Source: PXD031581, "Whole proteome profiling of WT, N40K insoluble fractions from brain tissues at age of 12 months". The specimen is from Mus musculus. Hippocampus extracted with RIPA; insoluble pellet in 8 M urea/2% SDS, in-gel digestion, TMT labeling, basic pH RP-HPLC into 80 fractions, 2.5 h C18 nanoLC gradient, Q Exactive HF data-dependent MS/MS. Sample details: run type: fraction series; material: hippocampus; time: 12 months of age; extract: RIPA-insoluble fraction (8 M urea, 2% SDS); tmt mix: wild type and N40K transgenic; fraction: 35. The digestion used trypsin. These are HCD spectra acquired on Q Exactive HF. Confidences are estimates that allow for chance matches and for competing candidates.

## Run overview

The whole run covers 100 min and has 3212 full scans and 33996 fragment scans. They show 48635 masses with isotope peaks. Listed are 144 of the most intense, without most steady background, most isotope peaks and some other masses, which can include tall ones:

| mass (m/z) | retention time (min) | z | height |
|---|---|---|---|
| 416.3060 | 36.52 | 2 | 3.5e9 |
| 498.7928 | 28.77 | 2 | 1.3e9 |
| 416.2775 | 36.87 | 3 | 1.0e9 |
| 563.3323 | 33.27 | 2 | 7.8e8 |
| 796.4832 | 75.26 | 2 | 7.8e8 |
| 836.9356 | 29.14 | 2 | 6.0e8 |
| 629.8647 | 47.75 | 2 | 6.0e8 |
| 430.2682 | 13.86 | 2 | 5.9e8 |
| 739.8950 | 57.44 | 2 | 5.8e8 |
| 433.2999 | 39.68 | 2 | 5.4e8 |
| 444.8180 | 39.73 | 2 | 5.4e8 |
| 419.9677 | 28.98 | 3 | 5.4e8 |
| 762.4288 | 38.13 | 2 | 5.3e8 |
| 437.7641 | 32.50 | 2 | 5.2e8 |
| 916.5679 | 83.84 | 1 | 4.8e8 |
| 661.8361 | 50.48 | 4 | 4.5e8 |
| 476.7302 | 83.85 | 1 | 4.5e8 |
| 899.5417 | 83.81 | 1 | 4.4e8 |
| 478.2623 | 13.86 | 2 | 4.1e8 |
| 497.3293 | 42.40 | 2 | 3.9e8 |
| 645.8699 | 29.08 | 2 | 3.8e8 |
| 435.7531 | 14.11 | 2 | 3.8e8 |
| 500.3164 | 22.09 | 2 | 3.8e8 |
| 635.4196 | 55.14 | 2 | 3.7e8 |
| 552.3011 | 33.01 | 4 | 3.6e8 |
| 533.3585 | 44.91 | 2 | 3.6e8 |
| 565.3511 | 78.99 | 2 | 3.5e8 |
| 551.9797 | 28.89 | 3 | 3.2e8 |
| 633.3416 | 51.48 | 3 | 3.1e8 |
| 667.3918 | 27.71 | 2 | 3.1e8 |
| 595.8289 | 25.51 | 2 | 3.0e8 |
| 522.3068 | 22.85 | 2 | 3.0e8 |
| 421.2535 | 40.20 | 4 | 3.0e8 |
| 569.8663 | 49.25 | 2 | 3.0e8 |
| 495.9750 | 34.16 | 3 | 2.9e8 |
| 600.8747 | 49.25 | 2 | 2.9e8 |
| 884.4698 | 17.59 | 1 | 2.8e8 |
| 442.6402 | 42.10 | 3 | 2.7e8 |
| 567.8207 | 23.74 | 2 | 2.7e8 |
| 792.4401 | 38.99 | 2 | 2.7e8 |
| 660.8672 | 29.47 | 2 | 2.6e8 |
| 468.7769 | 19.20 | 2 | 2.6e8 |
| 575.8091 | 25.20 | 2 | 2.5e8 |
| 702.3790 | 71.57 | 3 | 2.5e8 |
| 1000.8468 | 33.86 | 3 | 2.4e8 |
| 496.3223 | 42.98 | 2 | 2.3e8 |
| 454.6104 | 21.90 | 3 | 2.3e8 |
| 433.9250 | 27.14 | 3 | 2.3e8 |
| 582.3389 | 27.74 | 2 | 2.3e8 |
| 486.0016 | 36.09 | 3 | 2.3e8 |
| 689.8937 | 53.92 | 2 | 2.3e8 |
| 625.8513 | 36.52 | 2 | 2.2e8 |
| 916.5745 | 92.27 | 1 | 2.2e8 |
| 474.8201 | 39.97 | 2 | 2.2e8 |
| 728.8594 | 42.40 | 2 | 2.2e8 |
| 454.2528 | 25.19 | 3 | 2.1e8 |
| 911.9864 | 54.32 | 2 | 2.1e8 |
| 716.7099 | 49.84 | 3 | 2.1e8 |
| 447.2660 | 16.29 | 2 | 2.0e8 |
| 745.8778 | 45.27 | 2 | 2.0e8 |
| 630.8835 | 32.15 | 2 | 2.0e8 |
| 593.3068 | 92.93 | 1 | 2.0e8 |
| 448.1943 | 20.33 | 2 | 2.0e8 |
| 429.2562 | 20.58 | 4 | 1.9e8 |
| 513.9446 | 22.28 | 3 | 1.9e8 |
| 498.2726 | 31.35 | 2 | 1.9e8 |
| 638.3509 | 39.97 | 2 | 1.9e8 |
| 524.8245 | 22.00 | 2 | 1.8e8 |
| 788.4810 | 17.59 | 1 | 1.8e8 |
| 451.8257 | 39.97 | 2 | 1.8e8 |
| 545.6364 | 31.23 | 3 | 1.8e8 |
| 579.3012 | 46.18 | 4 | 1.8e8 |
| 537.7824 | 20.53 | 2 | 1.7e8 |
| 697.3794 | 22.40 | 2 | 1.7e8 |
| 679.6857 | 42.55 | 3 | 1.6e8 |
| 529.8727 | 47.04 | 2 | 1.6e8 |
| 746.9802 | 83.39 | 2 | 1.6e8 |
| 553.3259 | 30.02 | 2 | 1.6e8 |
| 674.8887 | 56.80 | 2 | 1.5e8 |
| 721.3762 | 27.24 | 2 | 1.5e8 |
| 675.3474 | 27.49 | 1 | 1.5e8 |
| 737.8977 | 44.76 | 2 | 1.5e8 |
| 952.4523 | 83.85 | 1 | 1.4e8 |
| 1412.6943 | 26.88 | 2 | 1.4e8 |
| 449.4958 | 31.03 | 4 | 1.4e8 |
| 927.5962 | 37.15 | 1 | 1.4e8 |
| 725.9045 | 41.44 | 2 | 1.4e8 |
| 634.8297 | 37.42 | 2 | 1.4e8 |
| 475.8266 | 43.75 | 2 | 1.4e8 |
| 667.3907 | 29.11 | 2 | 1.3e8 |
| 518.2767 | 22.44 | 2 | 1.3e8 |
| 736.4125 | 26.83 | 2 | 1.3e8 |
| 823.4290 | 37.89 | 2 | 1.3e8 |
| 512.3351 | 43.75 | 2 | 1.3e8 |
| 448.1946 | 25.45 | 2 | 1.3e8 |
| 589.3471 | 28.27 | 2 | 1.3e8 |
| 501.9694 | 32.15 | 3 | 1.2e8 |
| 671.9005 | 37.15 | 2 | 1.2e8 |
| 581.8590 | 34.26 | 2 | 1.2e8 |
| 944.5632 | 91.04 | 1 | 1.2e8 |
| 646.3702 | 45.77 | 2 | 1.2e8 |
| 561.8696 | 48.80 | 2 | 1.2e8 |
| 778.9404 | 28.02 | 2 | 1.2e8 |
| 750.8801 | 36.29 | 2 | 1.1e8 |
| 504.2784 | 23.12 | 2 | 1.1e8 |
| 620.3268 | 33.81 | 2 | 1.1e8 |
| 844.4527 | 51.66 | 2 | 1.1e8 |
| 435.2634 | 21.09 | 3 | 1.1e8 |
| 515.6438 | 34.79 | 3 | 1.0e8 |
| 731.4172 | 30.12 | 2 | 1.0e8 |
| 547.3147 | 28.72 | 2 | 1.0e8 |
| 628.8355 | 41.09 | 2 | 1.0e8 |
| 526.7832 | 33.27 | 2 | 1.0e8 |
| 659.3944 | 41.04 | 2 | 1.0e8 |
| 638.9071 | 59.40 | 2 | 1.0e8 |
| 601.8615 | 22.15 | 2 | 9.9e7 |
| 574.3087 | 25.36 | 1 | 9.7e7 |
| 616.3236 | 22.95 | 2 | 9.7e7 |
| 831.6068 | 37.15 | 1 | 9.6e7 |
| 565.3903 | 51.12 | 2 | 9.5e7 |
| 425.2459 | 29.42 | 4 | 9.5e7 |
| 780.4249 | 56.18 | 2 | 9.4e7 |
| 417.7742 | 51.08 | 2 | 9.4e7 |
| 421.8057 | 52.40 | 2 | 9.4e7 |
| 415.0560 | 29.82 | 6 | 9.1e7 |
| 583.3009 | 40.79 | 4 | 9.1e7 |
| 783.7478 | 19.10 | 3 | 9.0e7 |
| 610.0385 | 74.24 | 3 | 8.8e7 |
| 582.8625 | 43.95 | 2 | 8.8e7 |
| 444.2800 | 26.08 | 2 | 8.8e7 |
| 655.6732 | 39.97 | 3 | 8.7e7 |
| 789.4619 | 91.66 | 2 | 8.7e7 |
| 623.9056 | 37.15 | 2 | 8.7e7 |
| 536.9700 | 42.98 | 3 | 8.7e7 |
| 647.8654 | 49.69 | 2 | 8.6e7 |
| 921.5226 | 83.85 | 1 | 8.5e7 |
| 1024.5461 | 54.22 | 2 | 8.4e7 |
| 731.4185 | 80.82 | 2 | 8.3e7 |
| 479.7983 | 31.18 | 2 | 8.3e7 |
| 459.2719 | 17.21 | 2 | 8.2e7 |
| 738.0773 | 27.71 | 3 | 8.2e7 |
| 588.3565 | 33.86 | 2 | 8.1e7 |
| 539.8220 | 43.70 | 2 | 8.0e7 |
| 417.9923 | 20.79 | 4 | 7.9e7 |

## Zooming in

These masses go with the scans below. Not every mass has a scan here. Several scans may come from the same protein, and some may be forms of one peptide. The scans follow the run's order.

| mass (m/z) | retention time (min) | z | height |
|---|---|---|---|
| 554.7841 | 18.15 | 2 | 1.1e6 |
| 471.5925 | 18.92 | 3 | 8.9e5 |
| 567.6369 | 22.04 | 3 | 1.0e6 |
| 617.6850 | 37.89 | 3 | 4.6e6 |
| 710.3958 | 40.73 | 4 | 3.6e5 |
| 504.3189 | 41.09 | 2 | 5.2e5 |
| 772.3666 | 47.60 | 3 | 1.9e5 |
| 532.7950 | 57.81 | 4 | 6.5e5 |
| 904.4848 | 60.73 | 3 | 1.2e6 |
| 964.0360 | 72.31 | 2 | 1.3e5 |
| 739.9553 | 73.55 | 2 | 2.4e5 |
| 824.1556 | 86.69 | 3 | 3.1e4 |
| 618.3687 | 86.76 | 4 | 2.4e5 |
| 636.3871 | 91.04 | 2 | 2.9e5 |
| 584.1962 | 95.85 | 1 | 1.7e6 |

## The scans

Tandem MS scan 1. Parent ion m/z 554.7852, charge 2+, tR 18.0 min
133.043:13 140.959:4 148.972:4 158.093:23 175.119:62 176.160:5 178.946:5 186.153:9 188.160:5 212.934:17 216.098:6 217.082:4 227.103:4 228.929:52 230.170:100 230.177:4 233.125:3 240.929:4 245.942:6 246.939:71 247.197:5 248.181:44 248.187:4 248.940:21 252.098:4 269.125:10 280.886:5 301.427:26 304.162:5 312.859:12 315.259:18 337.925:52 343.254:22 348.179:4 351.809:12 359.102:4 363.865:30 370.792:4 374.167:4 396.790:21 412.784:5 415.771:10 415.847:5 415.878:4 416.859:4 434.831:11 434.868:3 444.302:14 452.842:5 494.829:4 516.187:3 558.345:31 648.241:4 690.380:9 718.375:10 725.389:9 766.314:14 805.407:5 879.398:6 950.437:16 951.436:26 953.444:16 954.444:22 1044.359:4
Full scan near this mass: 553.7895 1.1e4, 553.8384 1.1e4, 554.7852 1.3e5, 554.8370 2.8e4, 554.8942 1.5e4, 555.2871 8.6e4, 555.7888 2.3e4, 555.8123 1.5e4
Interpretation: (+229.16)-ITNC(+57.02)SER, probability 99%
Peak identities:
- 133.043: Imm-C(cam)
- 158.093: y1-NH3
- 175.119: y1
- 230.170: whole tag
- 304.162: y2
- 315.259: a1
- 343.254: b1
- 374.167: y3-NH3
- 444.302: b2
- 558.345: b3
- 648.241: y5-NH3
- 690.380: a4
- 718.375: b4
- 766.314: y6
- 805.407: b5

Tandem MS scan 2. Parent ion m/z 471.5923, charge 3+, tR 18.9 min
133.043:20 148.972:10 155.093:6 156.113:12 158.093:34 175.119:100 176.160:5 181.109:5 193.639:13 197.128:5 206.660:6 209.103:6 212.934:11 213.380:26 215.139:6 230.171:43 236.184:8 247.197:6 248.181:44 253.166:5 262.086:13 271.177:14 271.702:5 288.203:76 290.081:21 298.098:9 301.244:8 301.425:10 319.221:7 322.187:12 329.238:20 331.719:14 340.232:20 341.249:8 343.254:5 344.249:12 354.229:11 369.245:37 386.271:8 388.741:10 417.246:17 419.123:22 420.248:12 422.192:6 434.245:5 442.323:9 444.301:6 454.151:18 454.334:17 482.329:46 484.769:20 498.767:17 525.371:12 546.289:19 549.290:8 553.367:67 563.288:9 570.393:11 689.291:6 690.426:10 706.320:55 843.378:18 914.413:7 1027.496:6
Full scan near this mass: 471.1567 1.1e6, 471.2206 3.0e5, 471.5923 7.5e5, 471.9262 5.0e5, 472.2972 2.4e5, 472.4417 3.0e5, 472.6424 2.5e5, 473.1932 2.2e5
Interpretation: (+229.16)-RLAHC(+57.02)EELR, probability 99%
Peak identities:
- 133.043: Imm-C(cam)
- 158.093: y1-NH3
- 175.119: y1
- 181.109: internal-AH-CO
- 193.639: b1^2+
- 209.103: internal-AH
- 230.171: whole tag
- 262.086: internal-C(+57.02)E-CO
- 271.177: y2-NH3
- 288.203: y2
- 290.081: internal-C(+57.02)E
- 298.098: internal-HC(+57.02)
- 322.187: internal-LAH
- 354.229: b4^2+
- 386.271: b1
- 417.246: y3
- 419.123: internal-C(+57.02)EE
- 422.192: y6^2+
- 434.245: b5^2+
- 482.329: b2-NH3
- 498.767: b6^2+
- 546.289: y4
- 553.367: b3-NH3
- 563.288: b7^2+
- 570.393: b3
- 689.291: y5-NH3
- 690.426: b4-NH3
- 706.320: y5
- 843.378: y6
- 914.413: y7
- 1027.496: y8

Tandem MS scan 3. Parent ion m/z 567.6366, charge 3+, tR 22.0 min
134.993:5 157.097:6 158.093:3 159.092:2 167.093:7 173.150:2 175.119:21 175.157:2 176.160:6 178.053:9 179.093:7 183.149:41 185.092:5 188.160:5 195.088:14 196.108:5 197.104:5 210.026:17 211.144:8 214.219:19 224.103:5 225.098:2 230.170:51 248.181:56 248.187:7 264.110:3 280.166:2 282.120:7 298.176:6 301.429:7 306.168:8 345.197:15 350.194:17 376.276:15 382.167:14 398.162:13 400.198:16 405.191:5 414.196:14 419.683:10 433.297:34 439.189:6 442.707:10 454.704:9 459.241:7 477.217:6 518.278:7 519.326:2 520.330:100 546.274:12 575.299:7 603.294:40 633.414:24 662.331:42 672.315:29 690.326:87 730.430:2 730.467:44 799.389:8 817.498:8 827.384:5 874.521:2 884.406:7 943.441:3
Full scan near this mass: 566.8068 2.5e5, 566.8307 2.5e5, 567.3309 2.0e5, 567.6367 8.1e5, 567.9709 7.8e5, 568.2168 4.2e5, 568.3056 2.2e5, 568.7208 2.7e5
Interpretation: (+229.16)-DNSGSHGSPISGK(+229.16), probability 99%
Peak identities:
- 157.097: internal-SP-CO
- 167.093: internal-HG-CO
- 183.149: internal-PI-CO
- 185.092: internal-SP
- 195.088: internal-HG
- 197.104: internal-SH-CO
- 211.144: internal-PI
- 225.098: internal-SH
- 230.170: whole tag
- 264.110: internal-GSH-H2O
- 280.166: internal-SPI-H2O
- 282.120: internal-GSH
- 298.176: internal-SPI
- 345.197: b1
- 376.276: y1
- 405.191: b6-H2O^2+
- 414.196: b6^2+
- 433.297: y2
- 442.707: b7^2+
- 459.241: b2
- 477.217: b8-H2O^2+
- 518.278: a3
- 520.330: y3
- 546.274: b3
- 575.299: a4
- 603.294: b4
- 633.414: y4
- 662.331: a5
- 672.315: b5-H2O
- 690.326: b5
- 730.467: y5
- 799.389: a6
- 817.498: y6
- 827.384: b6
- 874.521: y7
- 884.406: b7

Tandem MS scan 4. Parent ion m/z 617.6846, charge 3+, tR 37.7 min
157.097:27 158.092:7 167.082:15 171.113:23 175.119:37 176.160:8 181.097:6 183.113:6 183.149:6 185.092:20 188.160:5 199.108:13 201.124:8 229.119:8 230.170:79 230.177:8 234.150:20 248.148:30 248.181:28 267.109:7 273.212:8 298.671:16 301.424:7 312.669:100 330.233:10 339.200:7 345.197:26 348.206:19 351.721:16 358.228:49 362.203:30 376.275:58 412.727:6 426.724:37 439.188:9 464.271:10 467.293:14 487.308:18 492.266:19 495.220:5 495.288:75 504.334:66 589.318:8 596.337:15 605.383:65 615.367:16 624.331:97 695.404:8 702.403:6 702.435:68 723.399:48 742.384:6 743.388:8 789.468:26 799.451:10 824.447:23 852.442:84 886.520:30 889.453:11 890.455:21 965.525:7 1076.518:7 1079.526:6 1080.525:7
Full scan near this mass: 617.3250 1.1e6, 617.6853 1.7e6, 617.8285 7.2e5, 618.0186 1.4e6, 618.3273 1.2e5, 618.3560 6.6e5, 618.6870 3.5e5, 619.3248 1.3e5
Interpretation: (+229.16)-QHEVEIPSPTQK(+229.16), probability 99%
Peak identities:
- 157.097: internal-PS-CO
- 167.082: internal-PS-H2O
- 171.113: internal-PT-CO
- 181.097: internal-PT-H2O
- 185.092: internal-PS
- 199.108: internal-PT
- 201.124: internal-EV-CO
- 229.119: internal-EV
- 230.170: whole tag
- 248.148: b2^2+
- 267.109: internal-HE
- 312.669: b3^2+
- 330.233: a1
- 351.721: y4^2+
- 358.228: b1
- 362.203: b4^2+
- 376.275: y1
- 426.724: b5^2+
- 467.293: a2
- 487.308: y2-NH3
- 495.220: internal-HEVE
- 495.288: b2
- 504.334: y2
- 596.337: a3
- 605.383: y3
- 624.331: b3
- 695.404: a4
- 702.435: y4
- 723.399: b4
- 789.468: y5
- 824.447: a5
- 852.442: b5
- 886.520: y6
- 965.525: b6
Probable co-eluting peptide: (+229.16)-DFPIANGDR, 2+, precursor 617.33. Ions: y1 175.119, b2 492.266, b3 589.318, b4 702.403, y7 742.384, y8 889.453

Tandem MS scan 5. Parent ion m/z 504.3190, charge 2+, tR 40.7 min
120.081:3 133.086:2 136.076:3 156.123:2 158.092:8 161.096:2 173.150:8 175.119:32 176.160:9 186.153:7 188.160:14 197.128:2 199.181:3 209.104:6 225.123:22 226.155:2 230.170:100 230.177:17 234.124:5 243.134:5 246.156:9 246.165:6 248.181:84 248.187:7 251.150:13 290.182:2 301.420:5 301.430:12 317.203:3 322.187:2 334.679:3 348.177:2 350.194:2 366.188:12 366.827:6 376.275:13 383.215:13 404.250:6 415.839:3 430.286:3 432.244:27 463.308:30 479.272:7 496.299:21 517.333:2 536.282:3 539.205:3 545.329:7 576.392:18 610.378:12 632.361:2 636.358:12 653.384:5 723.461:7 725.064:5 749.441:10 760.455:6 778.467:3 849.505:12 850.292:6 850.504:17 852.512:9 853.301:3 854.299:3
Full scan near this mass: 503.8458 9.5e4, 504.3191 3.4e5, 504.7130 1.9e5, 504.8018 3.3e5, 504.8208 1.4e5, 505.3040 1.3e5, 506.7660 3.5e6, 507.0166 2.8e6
Interpretation: no confident match

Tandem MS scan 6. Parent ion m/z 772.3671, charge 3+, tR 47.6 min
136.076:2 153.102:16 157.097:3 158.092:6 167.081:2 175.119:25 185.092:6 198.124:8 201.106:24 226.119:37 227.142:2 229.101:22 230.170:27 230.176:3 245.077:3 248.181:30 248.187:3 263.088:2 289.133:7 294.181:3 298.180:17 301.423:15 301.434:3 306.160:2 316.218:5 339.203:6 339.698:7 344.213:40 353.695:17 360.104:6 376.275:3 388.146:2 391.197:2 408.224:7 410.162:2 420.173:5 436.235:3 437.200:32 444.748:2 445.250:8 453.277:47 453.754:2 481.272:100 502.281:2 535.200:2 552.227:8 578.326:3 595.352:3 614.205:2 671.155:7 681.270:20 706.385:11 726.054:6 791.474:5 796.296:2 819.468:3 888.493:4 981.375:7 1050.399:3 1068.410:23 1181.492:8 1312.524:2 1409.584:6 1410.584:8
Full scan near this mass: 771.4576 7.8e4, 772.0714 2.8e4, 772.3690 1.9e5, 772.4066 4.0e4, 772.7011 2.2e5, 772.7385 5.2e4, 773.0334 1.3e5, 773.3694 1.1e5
Interpretation: (+229.16)-NHPQLSPMISGQDEDMMR, probability 99%
Peak identities:
- 157.097: internal-SP-CO
- 158.092: y1-NH3
- 167.081: internal-SP-H2O
- 175.119: y1
- 185.092: internal-SP
- 198.124: internal-PQ-CO
- 201.106: internal-PM-CO
- 226.119: internal-PQ
- 229.101: internal-PM
- 230.170: whole tag
- 245.077: internal-DE
- 263.088: internal-MM
- 289.133: y2-NH3
- 306.160: y2
- 316.218: a1
- 339.203: internal-PQL
- 344.213: b1
- 353.695: b4^2+
- 360.104: internal-DED
- 388.146: internal-SGQD
- 420.173: y3-NH3
- 437.200: y3
- 444.748: b6-H2O^2+
- 453.277: a2
- 453.754: b6^2+
- 481.272: b2
- 502.281: b7^2+
- 535.200: y4-NH3
- 552.227: y4
- 578.326: b3
- 681.270: y5
- 706.385: b4
- 791.474: a5
- 796.296: y6
- 819.468: b5
- 888.493: b6-H2O
- 981.375: y8
- 1050.399: y9-H2O
- 1068.410: y9
- 1181.492: y10
- 1312.524: y11
- 1409.584: y12
- 1410.584: y12 isotope

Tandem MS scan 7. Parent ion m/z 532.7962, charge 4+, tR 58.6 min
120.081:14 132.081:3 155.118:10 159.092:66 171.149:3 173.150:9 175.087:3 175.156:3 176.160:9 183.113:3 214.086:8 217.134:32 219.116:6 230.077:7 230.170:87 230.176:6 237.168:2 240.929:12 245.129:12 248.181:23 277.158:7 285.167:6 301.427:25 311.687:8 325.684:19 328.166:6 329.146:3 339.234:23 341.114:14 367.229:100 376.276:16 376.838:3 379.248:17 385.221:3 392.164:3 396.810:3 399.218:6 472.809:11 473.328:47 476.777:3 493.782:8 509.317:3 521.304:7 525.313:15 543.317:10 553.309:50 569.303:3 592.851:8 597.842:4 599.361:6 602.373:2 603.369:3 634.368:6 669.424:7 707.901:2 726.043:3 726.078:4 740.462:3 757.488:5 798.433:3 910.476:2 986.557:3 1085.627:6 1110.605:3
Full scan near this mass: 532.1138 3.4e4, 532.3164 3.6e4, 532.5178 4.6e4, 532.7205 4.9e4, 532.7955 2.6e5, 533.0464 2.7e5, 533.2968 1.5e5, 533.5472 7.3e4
Interpretation: (+229.16)-HWPFM(+15.99)VVNDAGRPK(+229.16), probability 99%
Peak identities:
- 120.081: Imm-F
- 159.092: Imm-W
- 217.134: internal-PF-CO
- 230.077: internal-ND
- 230.170: whole tag
- 237.168: y2^2+
- 245.129: internal-PF
- 277.158: b2^2+
- 285.167: internal-AGR
- 325.684: b3^2+
- 329.146: internal-VND
- 339.234: a1
- 367.229: b1
- 376.276: y1
- 379.248: y5^2+
- 392.164: internal-PFM(+15.99)
- 399.218: b4^2+
- 473.328: y2
- 493.782: y7^2+
- 525.313: a2
- 543.317: y8^2+
- 553.309: b2
- 592.851: y9^2+
- 669.424: y4-NH3
- 740.462: y5-NH3
- 757.488: y5
- 986.557: y7
- 1085.627: y8

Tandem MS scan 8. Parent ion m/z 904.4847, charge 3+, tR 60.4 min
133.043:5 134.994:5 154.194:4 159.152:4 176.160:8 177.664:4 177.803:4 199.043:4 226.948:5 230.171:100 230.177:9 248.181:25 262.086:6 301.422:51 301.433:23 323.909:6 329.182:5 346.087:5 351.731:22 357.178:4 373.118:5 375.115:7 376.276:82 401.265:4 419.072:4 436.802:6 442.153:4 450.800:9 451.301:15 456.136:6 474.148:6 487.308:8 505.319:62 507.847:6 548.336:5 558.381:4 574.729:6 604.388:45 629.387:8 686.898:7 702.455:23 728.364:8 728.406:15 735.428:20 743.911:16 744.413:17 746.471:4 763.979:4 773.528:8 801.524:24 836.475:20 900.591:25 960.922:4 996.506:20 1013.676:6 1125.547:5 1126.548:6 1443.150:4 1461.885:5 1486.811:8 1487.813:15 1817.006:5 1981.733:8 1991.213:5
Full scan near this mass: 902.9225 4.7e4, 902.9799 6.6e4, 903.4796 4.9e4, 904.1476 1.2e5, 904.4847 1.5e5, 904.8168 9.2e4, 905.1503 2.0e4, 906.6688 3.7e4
Interpretation: (+229.16)-K(+229.16)DVVIQDDDVEC(+57.02)TMVEK(+229.16) selected as M+1, probability 90%
Peak identities:
- 133.043: Imm-C(cam)
- 230.171: whole tag
- 262.086: internal-C(+57.02)T
- 346.087: internal-DDD
- 351.731: b2^2+
- 357.178: internal-IQD
- 376.276: y1
- 401.265: b3^2+
- 450.800: b4^2+
- 451.301: b4^2+ isotope
- 474.148: internal-QDDD
- 487.308: y2-H2O
- 505.319: y2
- 604.388: y3
- 702.455: b2
- 735.428: y4
- 743.911: b9^2+
- 744.413: b9^2+ isotope
- 773.528: a3
- 801.524: b3
- 836.475: y5
- 900.591: b4
- 996.506: y6
- 1013.676: b5
- 1125.547: y7
- 1126.548: y7 isotope
- 1486.811: b9
- 1487.813: b9 isotope

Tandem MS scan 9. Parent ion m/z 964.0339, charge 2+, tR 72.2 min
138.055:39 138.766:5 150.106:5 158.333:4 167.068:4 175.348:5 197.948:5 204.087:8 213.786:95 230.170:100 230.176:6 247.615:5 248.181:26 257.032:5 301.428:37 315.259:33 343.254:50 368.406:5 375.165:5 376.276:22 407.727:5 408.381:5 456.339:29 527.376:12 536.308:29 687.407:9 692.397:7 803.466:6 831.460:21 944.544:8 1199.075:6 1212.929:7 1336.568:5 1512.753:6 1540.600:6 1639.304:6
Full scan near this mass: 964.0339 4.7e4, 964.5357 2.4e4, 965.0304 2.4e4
Interpretation: (+229.16)-LLAC(+57.02)GSLYQGVC(+57.02)K(+229.16), probability 99%
Peak identities:
- 230.170: whole tag
- 315.259: a1
- 343.254: b1
- 376.276: y1
- 456.339: b2
- 527.376: b3
- 536.308: y2
- 687.407: b4
- 692.397: y4
- 803.466: a6
- 831.460: b6
- 944.544: b7

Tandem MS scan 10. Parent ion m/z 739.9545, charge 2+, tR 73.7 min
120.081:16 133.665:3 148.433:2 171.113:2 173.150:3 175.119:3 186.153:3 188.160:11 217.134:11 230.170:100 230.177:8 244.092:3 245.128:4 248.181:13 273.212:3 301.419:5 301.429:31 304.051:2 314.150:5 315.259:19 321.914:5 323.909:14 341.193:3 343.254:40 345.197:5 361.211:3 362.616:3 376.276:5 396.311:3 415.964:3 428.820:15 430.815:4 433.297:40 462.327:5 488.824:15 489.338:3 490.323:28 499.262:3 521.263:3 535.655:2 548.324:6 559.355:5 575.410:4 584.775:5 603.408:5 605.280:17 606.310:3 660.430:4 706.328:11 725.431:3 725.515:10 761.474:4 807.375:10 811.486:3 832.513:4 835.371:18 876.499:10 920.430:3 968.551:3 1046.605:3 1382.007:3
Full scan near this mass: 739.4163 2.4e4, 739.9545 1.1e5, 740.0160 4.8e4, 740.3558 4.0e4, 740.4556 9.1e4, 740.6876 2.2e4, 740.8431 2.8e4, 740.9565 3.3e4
Interpretation: (+229.16)-LFIGTAVDGK(+229.16), probability 99%
Peak identities:
- 120.081: Imm-F
- 230.170: whole tag
- 315.259: a1
- 343.254: b1
- 376.276: y1
- 433.297: y2
- 462.327: a2
- 490.323: b2
- 548.324: y3
- 575.410: a3
- 603.408: b3
- 660.430: b4
- 761.474: b5
- 832.513: b6
- 876.499: y7
- 1046.605: b8

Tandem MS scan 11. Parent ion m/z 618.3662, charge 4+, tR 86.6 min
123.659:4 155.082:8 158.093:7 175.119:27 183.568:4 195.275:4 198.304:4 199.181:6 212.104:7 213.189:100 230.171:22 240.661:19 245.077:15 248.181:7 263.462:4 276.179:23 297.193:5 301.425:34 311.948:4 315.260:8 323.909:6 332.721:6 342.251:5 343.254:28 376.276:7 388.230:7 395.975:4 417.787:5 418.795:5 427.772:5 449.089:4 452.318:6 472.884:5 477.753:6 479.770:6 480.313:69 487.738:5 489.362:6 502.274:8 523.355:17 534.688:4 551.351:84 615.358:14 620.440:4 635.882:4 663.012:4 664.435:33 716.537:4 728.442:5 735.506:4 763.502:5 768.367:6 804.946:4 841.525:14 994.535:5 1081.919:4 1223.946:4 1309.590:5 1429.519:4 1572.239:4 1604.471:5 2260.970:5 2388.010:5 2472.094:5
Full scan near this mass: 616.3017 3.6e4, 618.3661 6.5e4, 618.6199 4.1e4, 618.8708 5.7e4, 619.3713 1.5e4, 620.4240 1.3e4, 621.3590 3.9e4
Interpretation: (+229.16)-LHALVVGPGLGRDDLLLNNVR, probability 99%
Peak identities:
- 155.082: internal-GP
- 158.093: y1-NH3
- 175.119: y1
- 212.104: internal-GPG
- 230.171: whole tag
- 240.661: b2^2+
- 276.179: b3^2+
- 315.260: a1
- 332.721: b4^2+
- 343.254: b1
- 388.230: y3
- 452.318: a2
- 480.313: b2
- 502.274: y4
- 523.355: a3
- 551.351: b3
- 615.358: y5
- 664.435: b4
- 728.442: y6
- 735.506: a5
- 763.502: b5
- 804.946: y15^2+
- 841.525: y7

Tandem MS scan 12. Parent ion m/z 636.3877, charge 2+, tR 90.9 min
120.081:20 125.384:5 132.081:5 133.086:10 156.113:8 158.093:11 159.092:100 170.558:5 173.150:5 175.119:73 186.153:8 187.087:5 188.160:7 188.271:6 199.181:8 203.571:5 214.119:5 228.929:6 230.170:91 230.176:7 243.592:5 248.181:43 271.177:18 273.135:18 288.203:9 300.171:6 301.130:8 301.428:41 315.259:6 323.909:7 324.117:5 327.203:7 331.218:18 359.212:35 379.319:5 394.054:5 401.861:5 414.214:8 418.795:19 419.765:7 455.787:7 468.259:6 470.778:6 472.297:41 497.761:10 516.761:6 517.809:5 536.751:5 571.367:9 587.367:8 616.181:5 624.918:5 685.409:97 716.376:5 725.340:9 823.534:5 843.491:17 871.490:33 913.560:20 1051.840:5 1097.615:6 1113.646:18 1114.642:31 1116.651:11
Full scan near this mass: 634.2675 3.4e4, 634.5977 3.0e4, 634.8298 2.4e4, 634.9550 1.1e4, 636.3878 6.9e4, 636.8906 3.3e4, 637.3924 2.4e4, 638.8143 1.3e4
Interpretation: (+229.16)-ELVNWLIR, probability 99%
Peak identities:
- 158.093: y1-NH3
- 159.092: Imm-W
- 175.119: y1
- 214.119: internal-VN
- 230.170: whole tag
- 271.177: y2-NH3
- 273.135: internal-NW-CO
- 288.203: y2
- 300.171: internal-WL
- 301.130: internal-NW
- 327.203: internal-LVN
- 331.218: a1
- 359.212: b1
- 414.214: internal-NWL
- 472.297: b2
- 571.367: b3
- 587.367: y4
- 685.409: b4
- 843.491: a5
- 871.490: b5
- 913.560: y7

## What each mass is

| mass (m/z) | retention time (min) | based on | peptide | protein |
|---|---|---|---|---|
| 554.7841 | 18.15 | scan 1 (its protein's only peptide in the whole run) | (+229.16)-ITNC(+57.02)SER | Trappc13 (rests on one peptide) |
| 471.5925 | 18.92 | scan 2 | (+229.16)-RLAHC(+57.02)EELR | Eif5b |
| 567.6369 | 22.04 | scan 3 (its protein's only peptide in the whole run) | (+229.16)-DNSGSHGSPISGK(+229.16) | Phyhipl (rests on one peptide) |
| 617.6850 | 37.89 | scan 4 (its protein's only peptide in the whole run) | (+229.16)-QHEVEIPSPTQK(+229.16) | Pde4d (rests on one peptide) |
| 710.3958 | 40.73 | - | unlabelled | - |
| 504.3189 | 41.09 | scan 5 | unlabelled | - |
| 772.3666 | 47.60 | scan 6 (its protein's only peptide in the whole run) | (+229.16)-NHPQLSPMISGQDEDMMR | Tspyl4 (rests on one peptide) |
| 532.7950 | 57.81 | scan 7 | (+229.16)-HWPFM(+15.99)VVNDAGRPK(+229.16) | Hspa8 |
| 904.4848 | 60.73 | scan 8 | (+229.16)-K(+229.16)DVVIQDDDVEC(+57.02)TMVEK(+229.16) selected as M+1 | Prkcb (or a close relative) |
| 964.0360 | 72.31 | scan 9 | (+229.16)-LLAC(+57.02)GSLYQGVC(+57.02)K(+229.16) | Plxna2 |
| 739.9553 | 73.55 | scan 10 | (+229.16)-LFIGTAVDGK(+229.16) | Plxna2 |
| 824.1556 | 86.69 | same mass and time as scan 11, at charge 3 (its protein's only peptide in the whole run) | (+229.16)-LHALVVGPGLGRDDLLLNNVR | Naxd (rests on one peptide) |
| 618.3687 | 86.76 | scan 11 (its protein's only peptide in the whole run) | (+229.16)-LHALVVGPGLGRDDLLLNNVR | Naxd (rests on one peptide) |
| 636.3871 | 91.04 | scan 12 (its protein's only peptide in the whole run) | (+229.16)-ELVNWLIR | Pikfyve (rests on one peptide) |
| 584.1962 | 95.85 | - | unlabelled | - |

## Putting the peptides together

- Scans 9 and 10: 2 peptides of Plexin-A2 (Plxna2, P70207). These scans cover residues 126-138 and 182-191 of its 1894 residues.